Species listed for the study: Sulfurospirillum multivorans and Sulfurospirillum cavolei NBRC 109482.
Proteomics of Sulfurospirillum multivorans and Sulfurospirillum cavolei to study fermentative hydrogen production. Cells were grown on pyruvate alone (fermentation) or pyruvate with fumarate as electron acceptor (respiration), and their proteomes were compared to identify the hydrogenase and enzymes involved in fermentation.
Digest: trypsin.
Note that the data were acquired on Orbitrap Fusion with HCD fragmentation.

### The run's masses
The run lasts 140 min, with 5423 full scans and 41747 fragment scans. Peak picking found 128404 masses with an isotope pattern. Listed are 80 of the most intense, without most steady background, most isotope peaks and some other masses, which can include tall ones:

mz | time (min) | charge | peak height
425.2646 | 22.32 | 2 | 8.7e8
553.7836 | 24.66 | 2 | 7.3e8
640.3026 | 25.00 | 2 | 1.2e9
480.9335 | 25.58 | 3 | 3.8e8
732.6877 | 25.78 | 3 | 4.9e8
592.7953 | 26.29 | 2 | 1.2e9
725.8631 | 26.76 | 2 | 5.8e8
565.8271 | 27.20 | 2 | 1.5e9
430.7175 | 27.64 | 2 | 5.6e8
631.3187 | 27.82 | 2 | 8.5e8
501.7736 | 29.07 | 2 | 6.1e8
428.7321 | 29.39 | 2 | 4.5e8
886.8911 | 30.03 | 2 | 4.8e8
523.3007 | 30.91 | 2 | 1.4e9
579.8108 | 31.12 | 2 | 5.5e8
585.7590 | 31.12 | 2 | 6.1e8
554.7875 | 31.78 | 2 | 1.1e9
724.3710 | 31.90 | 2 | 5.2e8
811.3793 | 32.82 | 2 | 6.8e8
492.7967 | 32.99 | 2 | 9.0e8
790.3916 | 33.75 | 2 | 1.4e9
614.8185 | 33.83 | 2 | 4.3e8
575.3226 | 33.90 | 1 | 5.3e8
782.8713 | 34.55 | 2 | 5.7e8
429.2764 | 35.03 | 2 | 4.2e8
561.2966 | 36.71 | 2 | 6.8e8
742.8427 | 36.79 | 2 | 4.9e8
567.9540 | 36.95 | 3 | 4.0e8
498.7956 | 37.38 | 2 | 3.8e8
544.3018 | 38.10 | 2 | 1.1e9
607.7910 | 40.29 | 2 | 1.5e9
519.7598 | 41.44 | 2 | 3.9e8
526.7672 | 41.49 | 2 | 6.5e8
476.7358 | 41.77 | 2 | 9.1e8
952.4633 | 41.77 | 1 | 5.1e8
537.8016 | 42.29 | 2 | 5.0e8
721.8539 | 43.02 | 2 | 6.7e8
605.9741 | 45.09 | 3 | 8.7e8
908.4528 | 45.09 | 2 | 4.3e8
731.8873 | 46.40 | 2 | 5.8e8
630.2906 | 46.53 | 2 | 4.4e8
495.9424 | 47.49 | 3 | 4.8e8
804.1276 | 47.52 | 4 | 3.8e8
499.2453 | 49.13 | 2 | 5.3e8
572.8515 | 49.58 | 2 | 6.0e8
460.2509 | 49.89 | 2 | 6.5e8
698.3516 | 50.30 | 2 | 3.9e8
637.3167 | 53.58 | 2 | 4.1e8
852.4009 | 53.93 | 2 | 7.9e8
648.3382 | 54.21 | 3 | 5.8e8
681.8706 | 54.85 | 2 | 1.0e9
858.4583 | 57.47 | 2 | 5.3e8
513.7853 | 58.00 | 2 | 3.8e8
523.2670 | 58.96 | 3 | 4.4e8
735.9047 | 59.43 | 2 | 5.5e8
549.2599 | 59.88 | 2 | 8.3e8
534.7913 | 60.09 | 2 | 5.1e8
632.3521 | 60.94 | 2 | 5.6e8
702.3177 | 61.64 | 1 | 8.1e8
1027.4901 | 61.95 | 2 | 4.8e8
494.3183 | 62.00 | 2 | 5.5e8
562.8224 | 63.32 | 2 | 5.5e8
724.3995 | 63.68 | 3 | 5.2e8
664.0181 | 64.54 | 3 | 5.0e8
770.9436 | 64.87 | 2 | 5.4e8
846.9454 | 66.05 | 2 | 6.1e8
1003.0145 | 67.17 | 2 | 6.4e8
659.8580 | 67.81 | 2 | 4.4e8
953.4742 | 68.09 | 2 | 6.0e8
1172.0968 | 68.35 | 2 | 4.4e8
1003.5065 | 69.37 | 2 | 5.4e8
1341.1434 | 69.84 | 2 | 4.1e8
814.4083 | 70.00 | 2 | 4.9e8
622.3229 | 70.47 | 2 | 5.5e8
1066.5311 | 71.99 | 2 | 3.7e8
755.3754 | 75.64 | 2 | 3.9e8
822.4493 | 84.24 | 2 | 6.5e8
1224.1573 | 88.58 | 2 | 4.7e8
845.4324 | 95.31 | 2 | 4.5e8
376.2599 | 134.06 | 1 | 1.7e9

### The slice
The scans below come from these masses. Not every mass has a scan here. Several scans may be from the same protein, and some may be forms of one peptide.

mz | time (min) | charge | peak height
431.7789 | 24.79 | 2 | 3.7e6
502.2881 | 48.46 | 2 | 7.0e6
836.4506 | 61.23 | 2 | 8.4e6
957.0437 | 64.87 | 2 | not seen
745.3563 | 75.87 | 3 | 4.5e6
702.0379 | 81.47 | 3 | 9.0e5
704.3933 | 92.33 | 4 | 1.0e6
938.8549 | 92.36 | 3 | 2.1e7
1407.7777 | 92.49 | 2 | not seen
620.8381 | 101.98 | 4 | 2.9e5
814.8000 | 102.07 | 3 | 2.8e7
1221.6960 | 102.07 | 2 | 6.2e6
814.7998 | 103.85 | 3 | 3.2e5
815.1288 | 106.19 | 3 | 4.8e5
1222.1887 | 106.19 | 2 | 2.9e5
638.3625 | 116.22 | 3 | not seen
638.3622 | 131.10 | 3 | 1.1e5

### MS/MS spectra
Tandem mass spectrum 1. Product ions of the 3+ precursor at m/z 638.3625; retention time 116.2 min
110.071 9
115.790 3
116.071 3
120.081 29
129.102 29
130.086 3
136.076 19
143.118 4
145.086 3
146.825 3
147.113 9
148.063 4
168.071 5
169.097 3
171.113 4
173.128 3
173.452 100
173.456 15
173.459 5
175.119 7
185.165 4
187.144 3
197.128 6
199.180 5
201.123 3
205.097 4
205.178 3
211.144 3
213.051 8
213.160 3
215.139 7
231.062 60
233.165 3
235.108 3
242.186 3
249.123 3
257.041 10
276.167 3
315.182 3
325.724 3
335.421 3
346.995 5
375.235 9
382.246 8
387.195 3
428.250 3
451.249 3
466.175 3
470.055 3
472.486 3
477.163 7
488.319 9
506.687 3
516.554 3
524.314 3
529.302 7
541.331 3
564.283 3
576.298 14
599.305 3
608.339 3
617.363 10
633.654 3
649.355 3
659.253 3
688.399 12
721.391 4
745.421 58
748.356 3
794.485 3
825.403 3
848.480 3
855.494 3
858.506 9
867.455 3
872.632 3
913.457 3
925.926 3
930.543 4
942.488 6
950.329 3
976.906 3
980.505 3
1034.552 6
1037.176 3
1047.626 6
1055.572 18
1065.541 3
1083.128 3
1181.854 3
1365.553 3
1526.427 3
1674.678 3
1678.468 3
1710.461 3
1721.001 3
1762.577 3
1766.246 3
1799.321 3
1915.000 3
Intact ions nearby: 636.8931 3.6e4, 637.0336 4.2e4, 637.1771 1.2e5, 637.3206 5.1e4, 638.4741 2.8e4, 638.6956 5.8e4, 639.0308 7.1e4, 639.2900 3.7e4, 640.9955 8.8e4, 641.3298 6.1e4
Rank 1: IKLNLTGDEAIGAEIVTR, probability 0.99
Fragment assignments: 175.119 [y1], 242.186 [b2], 276.167 [y2], 375.235 [y3], 428.250 [b8(2+)], 488.319 [y4], 617.363 [y5], 688.399 [y6], 745.421 [y7], 855.494 [b8], 858.506 [y8], 1055.572 [b10]

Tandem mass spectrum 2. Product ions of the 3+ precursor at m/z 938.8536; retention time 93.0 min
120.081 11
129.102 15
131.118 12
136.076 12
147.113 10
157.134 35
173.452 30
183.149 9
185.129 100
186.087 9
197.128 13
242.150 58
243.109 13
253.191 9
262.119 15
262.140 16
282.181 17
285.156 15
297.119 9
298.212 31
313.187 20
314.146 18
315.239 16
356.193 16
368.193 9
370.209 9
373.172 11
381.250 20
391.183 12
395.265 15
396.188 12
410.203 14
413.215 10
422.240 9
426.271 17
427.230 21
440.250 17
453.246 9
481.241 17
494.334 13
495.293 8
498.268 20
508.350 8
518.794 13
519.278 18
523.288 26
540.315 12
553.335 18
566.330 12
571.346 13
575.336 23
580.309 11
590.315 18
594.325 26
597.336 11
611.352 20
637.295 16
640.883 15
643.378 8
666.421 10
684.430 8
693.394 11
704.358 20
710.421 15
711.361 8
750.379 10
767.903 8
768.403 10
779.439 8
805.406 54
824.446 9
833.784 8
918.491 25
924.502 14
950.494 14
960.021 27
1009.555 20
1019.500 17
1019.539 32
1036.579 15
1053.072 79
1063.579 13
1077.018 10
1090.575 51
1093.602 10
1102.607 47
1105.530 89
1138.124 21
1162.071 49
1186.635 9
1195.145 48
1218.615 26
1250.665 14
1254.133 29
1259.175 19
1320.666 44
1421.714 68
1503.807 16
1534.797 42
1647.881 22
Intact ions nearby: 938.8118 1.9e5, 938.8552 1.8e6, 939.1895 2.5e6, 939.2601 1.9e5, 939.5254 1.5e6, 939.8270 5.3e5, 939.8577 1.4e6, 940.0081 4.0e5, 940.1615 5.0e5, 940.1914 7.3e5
Rank 1: IALQNAVSVASLLLTTEATITNAKEDK, probability 0.99
Fragment assignments: 129.102 [y1-H2O], 147.113 [y1], 157.134 [a2], 185.129 [b2], 186.087 [int NA], 242.150 [int LQ], 243.109 [int QN], 262.140 [y2], 285.156 [int NAV], 298.212 [b3], 313.187 [int ALQ], 314.146 [int QNA], 356.193 [int LQN], 373.172 [y3-H2O], 391.183 [y3], 413.215 [int QNAV], 426.271 [b4], 427.230 [int ALQN], 519.278 [y4], 523.288 [b5-NH3], 540.315 [b5], 590.315 [y5], 594.325 [b6-NH3], 611.352 [b6], 693.394 [b7-NH3], 704.358 [y6], 710.421 [b7], 711.361 [y13(2+)], 767.903 [y14(2+)], 768.403 [y14(2+)+i], 779.439 [b8-H2O], 805.406 [y7], 824.446 [y15(2+)], 918.491 [y8], 924.502 [y17(2+)], 960.021 [y18(2+)], 1009.555 [y19(2+)], 1019.539 [y9], 1036.579 [b11-H2O], 1053.072 [y20(2+)], 1090.575 [y10], 1093.602 [y21-H2O(2+)], 1102.607 [y21(2+)], 1138.124 [y22(2+)], 1186.635 [y23-NH3(2+)], 1195.145 [y23(2+)], 1250.665 [y24-NH3(2+)], 1259.175 [y24(2+)], 1320.666 [y12], 1421.714 [y13], 1534.797 [y14], 1647.881 [y15]

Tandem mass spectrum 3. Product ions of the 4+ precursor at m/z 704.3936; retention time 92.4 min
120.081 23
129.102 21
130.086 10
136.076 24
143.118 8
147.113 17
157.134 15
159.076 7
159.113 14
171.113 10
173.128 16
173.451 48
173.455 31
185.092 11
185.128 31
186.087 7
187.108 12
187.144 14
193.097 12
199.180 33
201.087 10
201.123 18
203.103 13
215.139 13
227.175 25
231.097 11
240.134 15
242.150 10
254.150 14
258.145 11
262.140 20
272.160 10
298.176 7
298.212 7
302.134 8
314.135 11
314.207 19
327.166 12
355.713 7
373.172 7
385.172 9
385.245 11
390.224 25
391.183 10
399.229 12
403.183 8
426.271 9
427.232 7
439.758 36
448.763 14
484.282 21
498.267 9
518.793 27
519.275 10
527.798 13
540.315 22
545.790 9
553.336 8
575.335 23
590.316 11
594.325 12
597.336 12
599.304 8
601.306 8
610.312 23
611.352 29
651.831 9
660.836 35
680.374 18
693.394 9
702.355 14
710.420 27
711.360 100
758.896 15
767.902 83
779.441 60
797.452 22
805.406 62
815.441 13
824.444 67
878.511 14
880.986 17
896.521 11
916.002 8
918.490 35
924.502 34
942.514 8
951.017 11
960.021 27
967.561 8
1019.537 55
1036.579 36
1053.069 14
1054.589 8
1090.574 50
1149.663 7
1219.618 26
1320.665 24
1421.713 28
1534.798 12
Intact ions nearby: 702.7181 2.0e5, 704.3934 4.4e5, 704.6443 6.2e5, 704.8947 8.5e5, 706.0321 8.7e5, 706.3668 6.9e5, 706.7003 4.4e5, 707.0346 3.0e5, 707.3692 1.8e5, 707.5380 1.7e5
Same neutral mass as scan 2, in a different charge state. Recurring here: that scan's y13, y13(2+), y14, y14(2+), y15(2+), y17(2+), y18(2+) and y20(2+).
Rank 1: IALQNAVSVASLLLTTEATITNAKEDK, probability 0.99
Fragment assignments: 129.102 [y1-H2O], 130.086 [y1-NH3], 143.118 [int AV-CO], 147.113 [y1], 157.134 [a2], 159.076 [int AS], 159.113 [int VS-CO], 171.113 [int AV], 173.128 [int SL-CO], 185.092 [int TT-H2O], 185.128 [b2], 186.087 [int NA], 187.108 [int VS], 187.144 [int LT-CO], 199.180 [int LL-CO], 201.087 [int EA], 201.123 [int SL], 203.103 [int TT], 215.139 [int LT], 227.175 [int LL], 231.097 [int TE], 240.134 [int KE-H2O], 242.150 [int LQ], 254.150 [int ASL-H2O], 258.145 [int KE], 262.140 [y2], 272.160 [int ASL], 298.212 [b3], 302.134 [int TEA], 314.207 [int SLL], 373.172 [y3-H2O], 385.245 [int ASLL], 391.183 [y3], 403.183 [int TTEA], 426.271 [b4], 427.232 [int ALQN], 519.275 [y4], 540.315 [b5], 545.790 [y10(2+)], 590.316 [y5], 594.325 [b6-NH3], 601.306 [y11-H2O(2+)], 610.312 [y11(2+)], 611.352 [b6], 651.831 [y12-H2O(2+)], 660.836 [y12(2+)], 693.394 [b7-NH3], 702.355 [y13-H2O(2+)], 710.420 [b7], 711.360 [y13(2+)], 758.896 [y14-H2O(2+)], 767.902 [y14(2+)], 779.441 [b8-H2O], 797.452 [b8], 805.406 [y7], 815.441 [y15-H2O(2+)], 824.444 [y15(2+)], 878.511 [b9-H2O], 880.986 [y16(2+)], 896.521 [b9], 918.490 [y8], 924.502 [y17(2+)], 951.017 [y18-H2O(2+)], 960.021 [y18(2+)], 967.561 [b10], 1019.537 [y9], 1036.579 [b11-H2O], 1053.069 [y20(2+)], 1054.589 [b11], 1090.574 [y10], 1149.663 [b12-H2O], 1219.618 [y11], 1320.665 [y12], 1421.713 [y13], 1534.798 [y14]

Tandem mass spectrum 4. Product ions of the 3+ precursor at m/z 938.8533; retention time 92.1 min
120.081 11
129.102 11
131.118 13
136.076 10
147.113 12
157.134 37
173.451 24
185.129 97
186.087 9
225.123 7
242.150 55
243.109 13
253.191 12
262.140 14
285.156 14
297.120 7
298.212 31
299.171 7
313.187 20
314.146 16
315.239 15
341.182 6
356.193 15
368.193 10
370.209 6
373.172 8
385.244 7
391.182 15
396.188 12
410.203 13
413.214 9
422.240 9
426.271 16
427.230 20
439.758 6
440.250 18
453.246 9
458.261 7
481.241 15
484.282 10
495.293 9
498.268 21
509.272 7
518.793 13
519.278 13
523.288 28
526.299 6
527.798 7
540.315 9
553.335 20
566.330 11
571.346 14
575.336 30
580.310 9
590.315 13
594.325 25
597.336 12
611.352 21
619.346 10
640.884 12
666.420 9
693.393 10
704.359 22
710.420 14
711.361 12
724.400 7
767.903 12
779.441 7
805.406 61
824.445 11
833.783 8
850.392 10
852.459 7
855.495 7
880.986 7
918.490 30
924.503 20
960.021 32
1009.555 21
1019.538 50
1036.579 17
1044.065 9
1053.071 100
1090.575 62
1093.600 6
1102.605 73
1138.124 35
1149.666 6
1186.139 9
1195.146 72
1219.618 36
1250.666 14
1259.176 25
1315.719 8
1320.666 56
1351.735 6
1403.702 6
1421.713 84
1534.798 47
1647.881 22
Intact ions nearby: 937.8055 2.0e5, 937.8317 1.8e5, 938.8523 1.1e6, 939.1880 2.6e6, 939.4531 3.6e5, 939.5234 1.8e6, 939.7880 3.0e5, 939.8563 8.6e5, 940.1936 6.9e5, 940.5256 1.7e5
Same precursor as scan 2. The peaks in common include scan 2's y17(2+), y18(2+), y19(2+), y20(2+), y21(2+), y22(2+), y23(2+) and y24(2+).
Rank 1: IALQNAVSVASLLLTTEATITNAKEDK, probability 0.99
Fragment assignments: 129.102 [y1-H2O], 147.113 [y1], 157.134 [a2], 185.129 [b2], 186.087 [int NA], 242.150 [int LQ], 243.109 [int QN], 262.140 [y2], 285.156 [int NAV], 298.212 [b3], 313.187 [int ALQ], 314.146 [int QNA], 356.193 [int LQN], 373.172 [y3-H2O], 385.244 [int ASLL], 391.182 [y3], 413.214 [int QNAV], 426.271 [b4], 427.230 [int ALQN], 519.278 [y4], 523.288 [b5-NH3], 540.315 [b5], 590.315 [y5], 594.325 [b6-NH3], 611.352 [b6], 693.393 [b7-NH3], 704.359 [y6], 710.420 [b7], 711.361 [y13(2+)], 767.903 [y14(2+)], 779.441 [b8-H2O], 805.406 [y7], 824.445 [y15(2+)], 880.986 [y16(2+)], 918.490 [y8], 924.503 [y17(2+)], 960.021 [y18(2+)], 1009.555 [y19(2+)], 1019.538 [y9], 1036.579 [b11-H2O], 1044.065 [y20-H2O(2+)], 1053.071 [y20(2+)], 1090.575 [y10], 1093.600 [y21-H2O(2+)], 1102.605 [y21(2+)], 1138.124 [y22(2+)], 1149.666 [b12-H2O], 1186.139 [y23-H2O(2+)], 1195.146 [y23(2+)], 1219.618 [y11], 1250.666 [y24-NH3(2+)], 1259.176 [y24(2+)], 1315.719 [y25(2+)], 1320.666 [y12], 1403.702 [y13-H2O], 1421.713 [y13], 1534.798 [y14], 1647.881 [y15]

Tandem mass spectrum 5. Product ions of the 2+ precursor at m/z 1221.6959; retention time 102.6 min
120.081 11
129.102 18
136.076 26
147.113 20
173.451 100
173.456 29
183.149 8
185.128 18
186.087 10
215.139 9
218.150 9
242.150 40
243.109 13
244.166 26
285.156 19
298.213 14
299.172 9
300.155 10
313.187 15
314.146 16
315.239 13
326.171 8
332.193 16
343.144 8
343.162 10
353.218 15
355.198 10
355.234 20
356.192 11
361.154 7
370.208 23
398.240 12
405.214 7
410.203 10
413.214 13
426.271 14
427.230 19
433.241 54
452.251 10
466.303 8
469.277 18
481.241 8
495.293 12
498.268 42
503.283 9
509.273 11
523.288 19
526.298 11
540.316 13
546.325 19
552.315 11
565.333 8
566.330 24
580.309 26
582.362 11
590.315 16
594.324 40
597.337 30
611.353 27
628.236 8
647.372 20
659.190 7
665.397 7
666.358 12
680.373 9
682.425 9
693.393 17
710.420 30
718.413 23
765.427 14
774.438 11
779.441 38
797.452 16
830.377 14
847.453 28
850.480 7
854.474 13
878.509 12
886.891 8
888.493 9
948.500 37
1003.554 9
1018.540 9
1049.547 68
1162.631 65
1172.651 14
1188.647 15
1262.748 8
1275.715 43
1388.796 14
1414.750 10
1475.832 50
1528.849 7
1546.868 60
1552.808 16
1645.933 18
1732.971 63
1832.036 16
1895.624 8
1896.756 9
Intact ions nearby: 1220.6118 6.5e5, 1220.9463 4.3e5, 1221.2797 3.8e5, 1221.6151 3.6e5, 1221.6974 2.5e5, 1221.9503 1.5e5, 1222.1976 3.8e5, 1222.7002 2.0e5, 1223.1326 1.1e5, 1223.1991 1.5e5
Against scan 4, the neutral mass is about 372.16 Da lighter. Shared peaks include that scan's b2, b3, b4, b5, b6, b7 and y1. Shifted by that mass: that scan's y5 to 218.150 (y2 here), y6 to 332.193 (y3 here), y7 to 433.241 (y4 here), y8 to 546.325 (y5 here), y9 to 647.372 (y6 here).
Rank 1: IALQNAVSVASLLLTTEATITNAK, probability 0.99
Fragment assignments: 129.102 [y1-H2O], 147.113 [y1], 185.128 [b2], 186.087 [int NA], 215.139 [int LT], 218.150 [y2], 242.150 [int LQ], 243.109 [int QN], 285.156 [int NAV], 298.213 [b3], 313.187 [int ALQ], 314.146 [int QNA], 332.193 [y3], 356.192 [int LQN], 413.214 [int QNAV], 426.271 [b4], 427.230 [int ALQN], 433.241 [y4], 523.288 [b5-NH3], 540.316 [b5], 546.325 [y5], 594.324 [b6-NH3], 611.353 [b6], 647.372 [y6], 682.425 [a7], 693.393 [b7-NH3], 710.420 [b7], 718.413 [y7], 765.427 [y15-NH3(2+)], 779.441 [b8-H2O], 797.452 [b8], 847.453 [y8], 878.509 [b9-H2O], 948.500 [y9], 1049.547 [y10], 1162.631 [y11], 1262.748 [b13-H2O], 1275.715 [y12], 1388.796 [y13], 1475.832 [y14], 1528.849 [y15-H2O], 1546.868 [y15], 1645.933 [y16], 1732.971 [y17], 1832.036 [y18]

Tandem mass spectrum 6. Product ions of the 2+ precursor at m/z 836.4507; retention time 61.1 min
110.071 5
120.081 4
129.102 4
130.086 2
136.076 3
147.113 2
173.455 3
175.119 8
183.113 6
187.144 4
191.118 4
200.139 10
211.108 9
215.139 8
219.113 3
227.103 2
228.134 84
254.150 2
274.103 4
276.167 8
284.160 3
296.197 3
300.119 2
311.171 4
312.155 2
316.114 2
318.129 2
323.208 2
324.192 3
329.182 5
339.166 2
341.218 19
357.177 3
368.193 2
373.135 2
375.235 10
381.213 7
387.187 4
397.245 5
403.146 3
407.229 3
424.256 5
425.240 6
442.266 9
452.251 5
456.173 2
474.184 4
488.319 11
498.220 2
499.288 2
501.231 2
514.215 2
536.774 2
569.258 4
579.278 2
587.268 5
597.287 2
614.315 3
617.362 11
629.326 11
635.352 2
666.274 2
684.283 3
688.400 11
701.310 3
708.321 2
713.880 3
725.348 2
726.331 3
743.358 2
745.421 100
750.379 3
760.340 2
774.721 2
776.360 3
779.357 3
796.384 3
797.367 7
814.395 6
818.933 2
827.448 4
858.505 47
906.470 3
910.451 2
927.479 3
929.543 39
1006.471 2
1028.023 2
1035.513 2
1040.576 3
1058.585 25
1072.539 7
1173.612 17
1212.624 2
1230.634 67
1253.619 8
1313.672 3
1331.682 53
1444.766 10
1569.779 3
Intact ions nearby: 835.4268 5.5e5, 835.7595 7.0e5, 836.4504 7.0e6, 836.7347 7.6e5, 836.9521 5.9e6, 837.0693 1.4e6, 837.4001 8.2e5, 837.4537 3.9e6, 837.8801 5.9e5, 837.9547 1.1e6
Compared with scan 1, this peptide measures about 241.18 Da lighter. The peaks in common include that scan's y1, y2, y3, y4, y5, y6, y7 and y8. Shifted by that mass: that scan's b8 to 614.315 (b6 here), b10 to 814.395 (b8 here).
Rank 1: LNLTGDEAIGAEIVTR, probability 0.99
Fragment assignments: 175.119 [y1], 187.144 [int LT-CO], 200.139 [a2], 211.108 [b2-NH3], 215.139 [int LT], 228.134 [b2], 274.103 [int TGD], 276.167 [y2], 311.171 [int NLT-H2O], 316.114 [int DEA], 323.208 [b3-H2O], 324.192 [b3-NH3], 329.182 [int NLT], 341.218 [b3], 373.135 [int GDEA], 375.235 [y3], 387.187 [int LTGD], 403.146 [int TGDE], 424.256 [b4-H2O], 425.240 [b4-NH3], 442.266 [b4], 488.319 [y4], 499.288 [b5], 597.287 [b6-NH3], 614.315 [b6], 617.362 [y5], 688.400 [y6], 713.880 [y14-H2O(2+)], 725.348 [b7-H2O], 726.331 [b7-NH3], 743.358 [b7], 745.421 [y7], 796.384 [b8-H2O], 797.367 [b8-NH3], 814.395 [b8], 827.448 [precursor-H2O(2+)], 858.505 [y8], 910.451 [b9-NH3], 927.479 [b9], 929.543 [y9], 1040.576 [y10-H2O], 1058.585 [y10], 1173.612 [y11], 1212.624 [y12-H2O], 1230.634 [y12], 1313.672 [y13-H2O], 1331.682 [y13], 1444.766 [y14]

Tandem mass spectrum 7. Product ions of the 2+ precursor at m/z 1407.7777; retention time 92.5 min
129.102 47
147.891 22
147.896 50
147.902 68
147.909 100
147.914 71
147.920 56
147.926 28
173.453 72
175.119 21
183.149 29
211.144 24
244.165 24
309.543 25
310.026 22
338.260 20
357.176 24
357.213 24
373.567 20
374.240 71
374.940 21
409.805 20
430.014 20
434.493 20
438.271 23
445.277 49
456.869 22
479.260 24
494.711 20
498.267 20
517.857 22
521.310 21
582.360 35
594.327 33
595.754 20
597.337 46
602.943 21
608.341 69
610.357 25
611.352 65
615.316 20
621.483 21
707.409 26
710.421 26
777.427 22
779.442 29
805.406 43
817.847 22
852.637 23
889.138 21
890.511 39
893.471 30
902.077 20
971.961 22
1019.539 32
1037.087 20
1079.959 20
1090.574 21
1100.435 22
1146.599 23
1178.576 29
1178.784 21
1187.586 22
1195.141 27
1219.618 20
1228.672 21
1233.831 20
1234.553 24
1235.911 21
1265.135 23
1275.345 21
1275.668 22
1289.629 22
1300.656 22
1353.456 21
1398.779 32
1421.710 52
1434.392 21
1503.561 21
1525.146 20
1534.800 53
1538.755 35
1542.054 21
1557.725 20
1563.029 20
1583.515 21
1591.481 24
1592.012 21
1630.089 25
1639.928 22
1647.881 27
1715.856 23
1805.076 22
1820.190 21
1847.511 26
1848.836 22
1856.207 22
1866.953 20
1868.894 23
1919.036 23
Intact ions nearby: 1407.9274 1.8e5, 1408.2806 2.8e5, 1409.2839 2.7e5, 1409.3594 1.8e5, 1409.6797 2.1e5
Same neutral mass as scan 2, in a different charge state and at about the same time. Shared peaks include that scan's b7, y7, y9, y10, y13, y14, y15 and y23(2+).
Rank 1: IALQNAVSVASLLLTTEATITNAKEDK, probability 0.90
Fragment assignments: 129.102 [y1-H2O], 594.327 [b6-NH3], 611.352 [b6], 710.421 [b7], 779.442 [b8-H2O], 805.406 [y7], 1019.539 [y9], 1090.574 [y10], 1195.141 [y23(2+)], 1219.618 [y11], 1398.779 [precursor-H2O(2+)], 1421.710 [y13], 1534.800 [y14], 1647.881 [y15], 1919.036 [y18]

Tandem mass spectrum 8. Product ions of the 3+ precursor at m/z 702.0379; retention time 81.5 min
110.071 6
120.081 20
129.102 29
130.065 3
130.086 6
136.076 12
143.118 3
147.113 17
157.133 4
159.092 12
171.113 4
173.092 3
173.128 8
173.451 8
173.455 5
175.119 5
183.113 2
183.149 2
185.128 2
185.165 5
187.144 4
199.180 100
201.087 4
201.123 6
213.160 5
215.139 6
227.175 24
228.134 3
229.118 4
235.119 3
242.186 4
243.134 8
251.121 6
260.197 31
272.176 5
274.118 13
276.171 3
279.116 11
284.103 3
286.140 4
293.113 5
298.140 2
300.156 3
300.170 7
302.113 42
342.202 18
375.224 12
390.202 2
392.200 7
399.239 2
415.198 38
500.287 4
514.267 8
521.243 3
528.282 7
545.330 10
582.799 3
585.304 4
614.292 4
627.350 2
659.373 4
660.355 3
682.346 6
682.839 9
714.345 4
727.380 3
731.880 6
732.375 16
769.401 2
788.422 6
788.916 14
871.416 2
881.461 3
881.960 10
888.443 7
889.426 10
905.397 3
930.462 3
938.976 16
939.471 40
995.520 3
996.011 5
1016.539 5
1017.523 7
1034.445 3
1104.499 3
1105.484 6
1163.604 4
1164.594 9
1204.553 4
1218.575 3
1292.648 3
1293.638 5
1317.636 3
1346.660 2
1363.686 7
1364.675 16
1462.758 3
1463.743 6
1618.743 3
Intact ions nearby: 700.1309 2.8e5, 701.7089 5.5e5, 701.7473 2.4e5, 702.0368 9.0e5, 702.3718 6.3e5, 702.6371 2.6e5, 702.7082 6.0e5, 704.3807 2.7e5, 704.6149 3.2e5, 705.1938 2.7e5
Rank 1: no reliable match

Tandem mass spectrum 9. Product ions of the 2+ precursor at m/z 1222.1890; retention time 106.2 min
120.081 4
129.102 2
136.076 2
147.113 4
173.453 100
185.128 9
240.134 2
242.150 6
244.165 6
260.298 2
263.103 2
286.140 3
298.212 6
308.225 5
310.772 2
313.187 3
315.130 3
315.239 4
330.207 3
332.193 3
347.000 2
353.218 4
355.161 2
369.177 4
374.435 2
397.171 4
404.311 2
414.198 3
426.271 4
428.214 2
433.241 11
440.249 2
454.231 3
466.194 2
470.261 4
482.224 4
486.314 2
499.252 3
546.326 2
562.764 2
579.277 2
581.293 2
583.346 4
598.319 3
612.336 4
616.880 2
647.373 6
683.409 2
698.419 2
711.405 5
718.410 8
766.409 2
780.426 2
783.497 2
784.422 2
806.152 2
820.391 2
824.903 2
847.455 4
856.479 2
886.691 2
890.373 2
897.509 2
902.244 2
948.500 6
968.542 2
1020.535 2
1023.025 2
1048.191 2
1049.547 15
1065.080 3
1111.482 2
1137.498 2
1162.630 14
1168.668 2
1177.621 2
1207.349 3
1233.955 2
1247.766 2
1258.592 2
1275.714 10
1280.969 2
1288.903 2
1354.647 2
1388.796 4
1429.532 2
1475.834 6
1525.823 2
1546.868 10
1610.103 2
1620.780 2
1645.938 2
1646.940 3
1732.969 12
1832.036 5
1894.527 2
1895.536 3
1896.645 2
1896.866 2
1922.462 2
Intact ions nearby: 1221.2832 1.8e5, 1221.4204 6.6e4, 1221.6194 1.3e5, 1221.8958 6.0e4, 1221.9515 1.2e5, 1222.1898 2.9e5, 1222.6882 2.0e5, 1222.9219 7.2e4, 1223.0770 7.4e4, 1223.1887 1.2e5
Relative to scan 5, this peptide measures about 0.99 Da heavier. Shared peaks include that scan's y11, y12, y13, y14, y15, y16, y17 and y18. Shifted by that mass: that scan's b6 to 612.336, b7 to 711.405.
Rank 1: IALQN[+0.9840]AVSVASLLLTTEATITNAK, probability 0.95
Fragment assignments: 129.102 [y1-H2O], 147.113 [y1], 185.128 [b2], 286.140 [int N[+0.9840]AV], 298.212 [b3], 313.187 [int ALQ], 315.130 [int QN[+0.9840]A], 332.193 [y3], 414.198 [int QN[+0.9840]AV], 426.271 [b4], 428.214 [int ALQN[+0.9840]], 433.241 [y4], 546.326 [y5], 612.336 [b6], 647.373 [y6], 683.409 [a7], 711.405 [b7], 718.410 [y7], 780.426 [b8-H2O], 847.455 [y8], 897.509 [b9], 948.500 [y9], 968.542 [b10], 1049.547 [y10], 1065.080 [y21-NH3(2+)], 1162.630 [y11], 1168.668 [b12], 1275.714 [y12], 1388.796 [y13], 1475.834 [y14], 1546.868 [y15], 1645.938 [y16], 1646.940 [y16+i], 1732.969 [y17], 1832.036 [y18]

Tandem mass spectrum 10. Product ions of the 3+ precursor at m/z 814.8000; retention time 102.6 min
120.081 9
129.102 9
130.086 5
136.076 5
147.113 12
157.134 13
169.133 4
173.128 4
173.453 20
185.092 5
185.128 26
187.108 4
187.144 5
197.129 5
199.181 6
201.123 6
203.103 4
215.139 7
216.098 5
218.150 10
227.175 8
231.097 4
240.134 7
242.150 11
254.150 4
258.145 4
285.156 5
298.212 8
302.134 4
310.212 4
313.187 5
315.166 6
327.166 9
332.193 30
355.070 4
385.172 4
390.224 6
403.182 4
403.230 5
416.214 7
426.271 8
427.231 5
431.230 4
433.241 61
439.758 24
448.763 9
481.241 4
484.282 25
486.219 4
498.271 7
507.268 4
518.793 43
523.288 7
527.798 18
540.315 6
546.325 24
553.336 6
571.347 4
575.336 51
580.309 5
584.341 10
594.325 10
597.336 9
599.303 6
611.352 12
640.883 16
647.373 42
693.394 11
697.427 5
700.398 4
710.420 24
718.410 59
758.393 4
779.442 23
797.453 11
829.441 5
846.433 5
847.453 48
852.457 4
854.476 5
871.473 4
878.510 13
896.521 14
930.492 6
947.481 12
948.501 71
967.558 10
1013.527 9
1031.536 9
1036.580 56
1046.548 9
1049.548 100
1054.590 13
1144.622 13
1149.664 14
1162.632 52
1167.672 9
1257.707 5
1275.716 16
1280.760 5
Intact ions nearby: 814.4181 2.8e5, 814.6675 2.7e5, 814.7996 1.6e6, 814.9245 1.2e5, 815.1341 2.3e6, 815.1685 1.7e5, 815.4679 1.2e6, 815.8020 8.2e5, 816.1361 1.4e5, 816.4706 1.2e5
The same neutral mass as scan 5, at another charge and at about the same time. Recurring here: that scan's y5, y6, y7, y8, y9, y10, y11 and y12.
Rank 1: IALQNAVSVASLLLTTEATITNAK, probability 0.99
Fragment assignments: 129.102 [y1-H2O], 130.086 [y1-NH3], 147.113 [y1], 157.134 [a2], 185.092 [int TT-H2O], 185.128 [b2], 187.108 [int VS], 187.144 [int LT-CO], 197.129 [int LT-H2O], 199.181 [int LL-CO], 201.123 [y2-NH3], 203.103 [int TT], 215.139 [int LT], 216.098 [int TN], 218.150 [y2], 227.175 [int LL], 231.097 [int TE], 240.134 [int AVS-H2O], 242.150 [int LQ], 258.145 [int AVS], 285.156 [int NAV], 298.212 [b3], 302.134 [int TEA], 313.187 [int ALQ], 315.166 [y3-NH3], 332.193 [y3], 403.182 [int TTEA], 416.214 [y4-NH3], 426.271 [b4], 427.231 [int ALQN], 433.241 [y4], 523.288 [b5-NH3], 540.315 [b5], 546.325 [y5], 594.325 [b6-NH3], 611.352 [b6], 647.373 [y6], 693.394 [b7-NH3], 700.398 [y7-H2O], 710.420 [b7], 718.410 [y7], 779.442 [b8-H2O], 797.453 [b8], 829.441 [y8-H2O], 847.453 [y8], 878.510 [b9-H2O], 896.521 [b9], 930.492 [y9-H2O], 948.501 [y9], 967.558 [b10], 1031.536 [y10-H2O], 1036.580 [b11-H2O], 1049.548 [y10], 1054.590 [b11], 1144.622 [y11-H2O], 1149.664 [b12-H2O], 1162.632 [y11], 1167.672 [b12], 1257.707 [y12-H2O], 1275.716 [y12], 1280.760 [b13]

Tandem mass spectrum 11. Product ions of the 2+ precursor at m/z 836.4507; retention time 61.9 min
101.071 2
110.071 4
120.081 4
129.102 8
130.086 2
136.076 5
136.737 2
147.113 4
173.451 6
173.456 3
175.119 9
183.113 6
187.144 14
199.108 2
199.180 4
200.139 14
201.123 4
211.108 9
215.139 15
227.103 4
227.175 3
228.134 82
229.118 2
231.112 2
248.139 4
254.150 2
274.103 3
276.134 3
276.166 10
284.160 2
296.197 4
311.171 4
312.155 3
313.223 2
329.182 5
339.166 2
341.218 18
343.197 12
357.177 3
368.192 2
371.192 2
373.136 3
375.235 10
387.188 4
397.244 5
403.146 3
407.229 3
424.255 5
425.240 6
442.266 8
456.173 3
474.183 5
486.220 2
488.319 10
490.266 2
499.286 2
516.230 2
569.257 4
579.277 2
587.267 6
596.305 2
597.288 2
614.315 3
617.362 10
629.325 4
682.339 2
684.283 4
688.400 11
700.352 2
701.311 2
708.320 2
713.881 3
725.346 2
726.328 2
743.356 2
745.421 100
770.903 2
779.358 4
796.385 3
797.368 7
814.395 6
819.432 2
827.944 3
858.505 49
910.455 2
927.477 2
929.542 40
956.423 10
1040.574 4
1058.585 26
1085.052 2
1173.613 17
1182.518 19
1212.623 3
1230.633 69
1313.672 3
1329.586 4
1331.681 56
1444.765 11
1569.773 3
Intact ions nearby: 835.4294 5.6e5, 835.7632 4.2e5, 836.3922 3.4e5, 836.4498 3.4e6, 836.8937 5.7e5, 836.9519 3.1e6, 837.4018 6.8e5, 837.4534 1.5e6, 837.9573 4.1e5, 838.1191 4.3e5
The same precursor as scan 6. The peaks in common include that scan's y7, y8, y9, y10, y11, y12, y13 and y14.
Rank 1: LNLTGDEAIGAEIVTR, probability 0.99
Fragment assignments: 175.119 [y1], 183.113 [int VT-H2O], 200.139 [a2], 201.123 [int VT], 211.108 [b2-NH3], 228.134 [b2], 274.103 [int TGD], 276.166 [y2], 311.171 [int NLT-H2O], 313.223 [a3], 329.182 [int NLT], 341.218 [b3], 371.192 [int EAIG], 373.136 [int GDEA], 375.235 [y3], 387.188 [int LTGD], 403.146 [int TGDE], 424.255 [b4-H2O], 425.240 [b4-NH3], 442.266 [b4], 488.319 [y4], 499.286 [b5], 596.305 [b6-H2O], 597.288 [b6-NH3], 614.315 [b6], 617.362 [y5], 688.400 [y6], 713.881 [y14-H2O(2+)], 725.346 [b7-H2O], 726.328 [b7-NH3], 743.356 [b7], 745.421 [y7], 770.903 [y15-H2O(2+)], 796.385 [b8-H2O], 797.368 [b8-NH3], 814.395 [b8], 827.944 [precursor-NH3(2+)], 858.505 [y8], 910.455 [b9-NH3], 927.477 [b9], 929.542 [y9], 1040.574 [y10-H2O], 1058.585 [y10], 1173.613 [y11], 1212.623 [y12-H2O], 1230.633 [y12], 1313.672 [y13-H2O], 1331.681 [y13], 1444.765 [y14]
Further peaks fit a co-eluting peptide: TIQFPEPMSYEMAK/2 at m/z 836.39, with 147.113 [y1], 215.139 [b2], 343.197 [b3], 490.266 [b4], 956.423 [y8], 1182.518 [y10], 1329.586 [y11]

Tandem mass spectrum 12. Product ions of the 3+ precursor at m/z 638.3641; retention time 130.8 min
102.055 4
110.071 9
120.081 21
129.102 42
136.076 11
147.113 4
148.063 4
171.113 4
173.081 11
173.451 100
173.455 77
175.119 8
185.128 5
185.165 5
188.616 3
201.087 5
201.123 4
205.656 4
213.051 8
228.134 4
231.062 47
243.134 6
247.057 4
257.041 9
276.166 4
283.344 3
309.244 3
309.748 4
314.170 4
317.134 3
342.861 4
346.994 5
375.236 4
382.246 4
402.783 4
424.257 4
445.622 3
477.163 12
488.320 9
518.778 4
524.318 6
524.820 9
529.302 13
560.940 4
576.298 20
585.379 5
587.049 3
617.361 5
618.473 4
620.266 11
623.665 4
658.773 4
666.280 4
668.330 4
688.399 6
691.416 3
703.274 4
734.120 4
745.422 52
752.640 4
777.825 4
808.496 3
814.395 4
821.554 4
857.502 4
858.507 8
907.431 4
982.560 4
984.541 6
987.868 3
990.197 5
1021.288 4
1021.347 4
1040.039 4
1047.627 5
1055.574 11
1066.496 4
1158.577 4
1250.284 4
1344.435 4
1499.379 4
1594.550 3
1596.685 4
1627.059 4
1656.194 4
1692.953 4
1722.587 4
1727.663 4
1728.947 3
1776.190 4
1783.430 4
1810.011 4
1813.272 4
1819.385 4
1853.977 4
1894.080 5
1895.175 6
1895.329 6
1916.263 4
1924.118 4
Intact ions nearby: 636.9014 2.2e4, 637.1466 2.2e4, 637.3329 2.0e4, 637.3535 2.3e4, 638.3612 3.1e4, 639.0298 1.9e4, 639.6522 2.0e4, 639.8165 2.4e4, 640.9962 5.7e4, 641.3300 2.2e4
Same precursor as scan 1, but 15 min later. Shared peaks include scan 1's y1, y2, y3, y4, y5, y6, y7 and y8.
Rank 1: IKLNLTGDEAIGAEIVTR, probability 0.90
Fragment assignments: 102.055 [imm E], 175.119 [y1], 276.166 [y2], 375.236 [y3], 488.320 [y4], 617.361 [y5], 688.399 [y6], 745.422 [y7], 858.507 [y8], 984.541 [b9], 1055.574 [b10]

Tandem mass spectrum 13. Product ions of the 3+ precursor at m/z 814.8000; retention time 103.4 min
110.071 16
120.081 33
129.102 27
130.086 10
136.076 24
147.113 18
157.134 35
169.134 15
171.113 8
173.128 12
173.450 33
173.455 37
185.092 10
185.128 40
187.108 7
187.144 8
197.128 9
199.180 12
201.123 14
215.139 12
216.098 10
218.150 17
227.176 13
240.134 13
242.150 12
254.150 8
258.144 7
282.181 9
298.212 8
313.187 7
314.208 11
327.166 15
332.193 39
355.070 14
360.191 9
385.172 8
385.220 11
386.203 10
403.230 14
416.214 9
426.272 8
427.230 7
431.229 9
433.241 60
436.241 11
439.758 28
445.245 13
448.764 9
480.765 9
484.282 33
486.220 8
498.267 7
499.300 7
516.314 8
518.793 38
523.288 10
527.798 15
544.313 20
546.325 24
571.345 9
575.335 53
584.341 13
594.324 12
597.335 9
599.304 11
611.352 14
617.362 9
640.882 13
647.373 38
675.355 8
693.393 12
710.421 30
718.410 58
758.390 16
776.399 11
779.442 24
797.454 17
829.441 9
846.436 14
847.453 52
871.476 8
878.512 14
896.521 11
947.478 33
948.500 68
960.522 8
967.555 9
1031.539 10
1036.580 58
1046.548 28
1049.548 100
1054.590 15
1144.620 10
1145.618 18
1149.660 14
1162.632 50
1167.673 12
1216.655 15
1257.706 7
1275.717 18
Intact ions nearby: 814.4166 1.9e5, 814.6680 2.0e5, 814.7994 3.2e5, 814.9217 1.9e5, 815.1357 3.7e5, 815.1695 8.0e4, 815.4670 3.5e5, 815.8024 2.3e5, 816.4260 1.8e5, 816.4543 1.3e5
Same precursor as scan 10. Recurring here: scan 10's y5, y6, y7, y8, y9, y10, y11 and y12.
Rank 1: IALQNAVSVASLLLTTEATITNAK, probability 0.99
Fragment assignments: 129.102 [y1-H2O], 130.086 [y1-NH3], 147.113 [y1], 157.134 [a2], 171.113 [int AV], 185.128 [b2], 187.108 [int VS], 187.144 [int LT-CO], 197.128 [int LT-H2O], 199.180 [int LL-CO], 201.123 [y2-NH3], 215.139 [int LT], 216.098 [int TN], 218.150 [y2], 227.176 [int LL], 240.134 [int AVS-H2O], 242.150 [int LQ], 258.144 [int AVS], 298.212 [b3], 313.187 [int ALQ], 314.208 [int SLL], 332.193 [y3], 416.214 [y4-NH3], 426.272 [b4], 427.230 [int ALQN], 433.241 [y4], 523.288 [b5-NH3], 546.325 [y5], 594.324 [b6-NH3], 611.352 [b6], 647.373 [y6], 693.393 [b7-NH3], 710.421 [b7], 718.410 [y7], 779.442 [b8-H2O], 797.454 [b8], 829.441 [y8-H2O], 847.453 [y8], 878.512 [b9-H2O], 896.521 [b9], 948.500 [y9], 967.555 [b10], 1031.539 [y10-H2O], 1036.580 [b11-H2O], 1049.548 [y10], 1054.590 [b11], 1144.620 [y11-H2O], 1149.660 [b12-H2O], 1162.632 [y11], 1167.673 [b12], 1257.706 [y12-H2O], 1275.717 [y12]

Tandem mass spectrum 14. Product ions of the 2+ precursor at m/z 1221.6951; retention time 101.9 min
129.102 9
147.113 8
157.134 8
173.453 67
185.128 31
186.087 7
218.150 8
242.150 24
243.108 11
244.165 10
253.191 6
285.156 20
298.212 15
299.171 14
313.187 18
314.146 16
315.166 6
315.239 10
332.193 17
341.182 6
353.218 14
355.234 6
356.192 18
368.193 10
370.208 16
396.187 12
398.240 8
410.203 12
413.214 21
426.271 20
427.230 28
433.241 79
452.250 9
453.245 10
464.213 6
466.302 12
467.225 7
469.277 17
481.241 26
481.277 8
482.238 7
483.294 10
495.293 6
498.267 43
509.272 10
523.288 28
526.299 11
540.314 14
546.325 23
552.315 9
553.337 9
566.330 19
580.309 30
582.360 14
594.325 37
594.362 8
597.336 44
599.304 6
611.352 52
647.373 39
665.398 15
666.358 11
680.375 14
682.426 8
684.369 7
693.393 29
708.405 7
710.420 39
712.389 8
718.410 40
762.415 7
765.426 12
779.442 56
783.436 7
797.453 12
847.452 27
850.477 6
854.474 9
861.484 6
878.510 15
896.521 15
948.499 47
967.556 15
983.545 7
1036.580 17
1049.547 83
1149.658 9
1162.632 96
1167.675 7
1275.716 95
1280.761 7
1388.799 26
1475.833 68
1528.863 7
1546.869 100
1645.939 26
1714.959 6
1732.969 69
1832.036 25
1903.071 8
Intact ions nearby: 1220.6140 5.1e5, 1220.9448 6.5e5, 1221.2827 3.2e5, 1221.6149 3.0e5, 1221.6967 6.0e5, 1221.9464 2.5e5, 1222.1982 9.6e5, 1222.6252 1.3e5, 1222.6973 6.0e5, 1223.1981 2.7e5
The same precursor as scan 5. The peaks in common include scan 5's y11, y12, y13, y14, y15, y16, y17 and y18.
Rank 1: IALQNAVSVASLLLTTEATITNAK, probability 0.99
Fragment assignments: 129.102 [y1-H2O], 147.113 [y1], 157.134 [a2], 185.128 [b2], 186.087 [int NA], 218.150 [y2], 242.150 [int LQ], 243.108 [int QN], 285.156 [int NAV], 298.212 [b3], 313.187 [int ALQ], 314.146 [int QNA], 315.166 [y3-NH3], 332.193 [y3], 356.192 [int LQN], 413.214 [int QNAV], 426.271 [b4], 427.230 [int ALQN], 433.241 [y4], 523.288 [b5-NH3], 540.314 [b5], 546.325 [y5], 594.325 [b6-NH3], 611.352 [b6], 647.373 [y6], 682.426 [a7], 693.393 [b7-NH3], 710.420 [b7], 718.410 [y7], 765.426 [y15-NH3(2+)], 779.442 [b8-H2O], 797.453 [b8], 847.452 [y8], 878.510 [b9-H2O], 896.521 [b9], 948.499 [y9], 967.556 [b10], 1036.580 [b11-H2O], 1049.547 [y10], 1149.658 [b12-H2O], 1162.632 [y11], 1167.675 [b12], 1275.716 [y12], 1280.761 [b13], 1388.799 [y13], 1475.833 [y14], 1528.863 [y15-H2O], 1546.869 [y15], 1645.939 [y16], 1714.959 [y17-H2O], 1732.969 [y17], 1832.036 [y18], 1903.071 [y19]

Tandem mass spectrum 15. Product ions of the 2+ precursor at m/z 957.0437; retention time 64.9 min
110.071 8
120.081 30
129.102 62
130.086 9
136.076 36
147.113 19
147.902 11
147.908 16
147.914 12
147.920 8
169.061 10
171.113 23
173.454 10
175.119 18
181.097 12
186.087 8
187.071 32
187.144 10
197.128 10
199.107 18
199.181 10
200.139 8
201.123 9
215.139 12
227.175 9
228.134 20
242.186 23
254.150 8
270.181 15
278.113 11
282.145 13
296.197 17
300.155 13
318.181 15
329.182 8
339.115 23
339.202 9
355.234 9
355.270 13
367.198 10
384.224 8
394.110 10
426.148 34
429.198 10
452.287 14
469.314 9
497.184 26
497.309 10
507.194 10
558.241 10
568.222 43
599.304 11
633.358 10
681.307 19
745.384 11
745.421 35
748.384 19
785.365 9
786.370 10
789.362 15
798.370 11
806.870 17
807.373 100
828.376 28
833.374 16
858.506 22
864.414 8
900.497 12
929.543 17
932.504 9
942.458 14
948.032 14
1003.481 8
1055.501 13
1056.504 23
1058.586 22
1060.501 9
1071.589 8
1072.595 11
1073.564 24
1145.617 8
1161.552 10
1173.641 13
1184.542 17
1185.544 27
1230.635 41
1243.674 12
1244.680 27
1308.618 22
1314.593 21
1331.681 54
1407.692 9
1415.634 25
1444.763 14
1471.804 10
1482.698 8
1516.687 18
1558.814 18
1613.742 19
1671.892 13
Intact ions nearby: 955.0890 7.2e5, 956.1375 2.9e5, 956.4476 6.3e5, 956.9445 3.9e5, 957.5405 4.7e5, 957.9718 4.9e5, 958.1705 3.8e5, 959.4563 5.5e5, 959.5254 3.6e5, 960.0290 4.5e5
The same neutral mass as scan 12, at another charge, but 66 min earlier. Shared peaks include scan 12's y1, y7 and y8.
Rank 1: IKLNLTGDEAIGAEIVTR, probability 0.99
Fragment assignments: 175.119 [y1], 242.186 [b2], 355.270 [b3], 452.287 [b4-NH3], 469.314 [b4], 745.421 [y7], 858.506 [y8], 900.497 [y17(2+)], 929.543 [y9], 948.032 [precursor-H2O(2+)], 1058.586 [y10], 1230.635 [y12], 1331.681 [y13], 1444.763 [y14], 1558.814 [y15], 1671.892 [y16]

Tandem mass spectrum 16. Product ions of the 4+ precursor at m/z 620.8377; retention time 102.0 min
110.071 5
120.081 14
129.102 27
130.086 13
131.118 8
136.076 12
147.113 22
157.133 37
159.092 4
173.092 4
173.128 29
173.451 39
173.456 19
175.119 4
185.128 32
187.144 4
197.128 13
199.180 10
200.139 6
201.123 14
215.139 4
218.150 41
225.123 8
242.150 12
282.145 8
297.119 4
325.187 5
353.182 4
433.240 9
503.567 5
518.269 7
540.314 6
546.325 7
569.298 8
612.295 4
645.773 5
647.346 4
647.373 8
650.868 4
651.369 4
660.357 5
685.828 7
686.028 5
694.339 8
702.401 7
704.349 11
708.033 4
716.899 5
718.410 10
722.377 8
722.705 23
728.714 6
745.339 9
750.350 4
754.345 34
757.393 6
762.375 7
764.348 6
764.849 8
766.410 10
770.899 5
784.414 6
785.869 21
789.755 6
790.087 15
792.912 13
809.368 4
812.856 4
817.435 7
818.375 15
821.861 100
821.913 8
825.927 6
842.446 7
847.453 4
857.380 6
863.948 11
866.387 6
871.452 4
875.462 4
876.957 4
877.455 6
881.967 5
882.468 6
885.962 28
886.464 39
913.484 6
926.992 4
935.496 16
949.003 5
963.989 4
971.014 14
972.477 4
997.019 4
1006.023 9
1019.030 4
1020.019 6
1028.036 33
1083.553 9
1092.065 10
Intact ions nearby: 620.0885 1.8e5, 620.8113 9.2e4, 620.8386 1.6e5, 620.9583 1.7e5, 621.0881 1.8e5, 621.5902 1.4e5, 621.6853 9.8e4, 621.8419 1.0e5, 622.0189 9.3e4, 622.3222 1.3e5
Compared with scan 10, the neutral mass is about 37.94 Da heavier. The peaks in common include that scan's b2, b5, y1, y2, y4, y5, y6 and y7.
Rank 1: IALQNAVSVASLLLTTEATITNAK with a calcium ion in place of two protons (+37.947 Da); the site is not settled, probability 0.90
Fragment assignments: 129.102 [y1-H2O], 130.086 [y1-NH3], 147.113 [y1], 157.133 [a2], 185.128 [b2], 200.139 [y2-H2O], 201.123 [y2-NH3], 218.150 [y2], 433.240 [y4], 540.314 [b5], 546.325 [y5], 647.373 [y6], 718.410 [y7], 757.393 [y14(2+)], 792.912 [y15(2+)], 842.446 [y16(2+)], 876.957 [y17-H2O(2+)], 877.455 [y17-NH3(2+)], 885.962 [y17(2+)], 886.464 [y17(2+)+i], 935.496 [y18(2+)], 971.014 [y19(2+)], 1019.030 [y20-H2O(2+)], 1028.036 [y20(2+)], 1083.553 [y21-NH3(2+)], 1092.065 [y21(2+)]

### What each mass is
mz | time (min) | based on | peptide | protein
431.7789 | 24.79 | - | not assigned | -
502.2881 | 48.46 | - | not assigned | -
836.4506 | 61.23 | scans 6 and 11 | LNLTGDEAIGAEIVTR | groL
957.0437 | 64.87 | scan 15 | IKLNLTGDEAIGAEIVTR | groL
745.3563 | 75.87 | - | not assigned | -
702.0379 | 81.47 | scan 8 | not assigned | -
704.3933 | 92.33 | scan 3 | IALQNAVSVASLLLTTEATITNAKEDK | groL
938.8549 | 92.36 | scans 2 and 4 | IALQNAVSVASLLLTTEATITNAKEDK | groL
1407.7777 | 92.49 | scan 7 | IALQNAVSVASLLLTTEATITNAKEDK | groL
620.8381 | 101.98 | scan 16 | IALQNAVSVASLLLTTEATITNAK and a calcium ion in place of two protons (+37.947 Da), position not fixed by the fragments | groL
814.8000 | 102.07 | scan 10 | IALQNAVSVASLLLTTEATITNAK | groL
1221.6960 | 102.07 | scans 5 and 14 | IALQNAVSVASLLLTTEATITNAK | groL
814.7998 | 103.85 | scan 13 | IALQNAVSVASLLLTTEATITNAK | groL
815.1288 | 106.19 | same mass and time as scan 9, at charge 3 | IALQN[+0.9840]AVSVASLLLTTEATITNAK | groL
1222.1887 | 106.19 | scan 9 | IALQN[+0.9840]AVSVASLLLTTEATITNAK | groL
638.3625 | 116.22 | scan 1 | IKLNLTGDEAIGAEIVTR | groL
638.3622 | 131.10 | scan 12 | IKLNLTGDEAIGAEIVTR | groL

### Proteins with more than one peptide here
- Scans 1, 2, 3, 4, 5, 6, 7, 9, 10, 11, 12, 13, 14, 15 and 16: 4 peptides of Chaperonin GroEL (groL, A0AA86AMM9). These scans cover residues 425-442 and 500-526 of its 546 residues.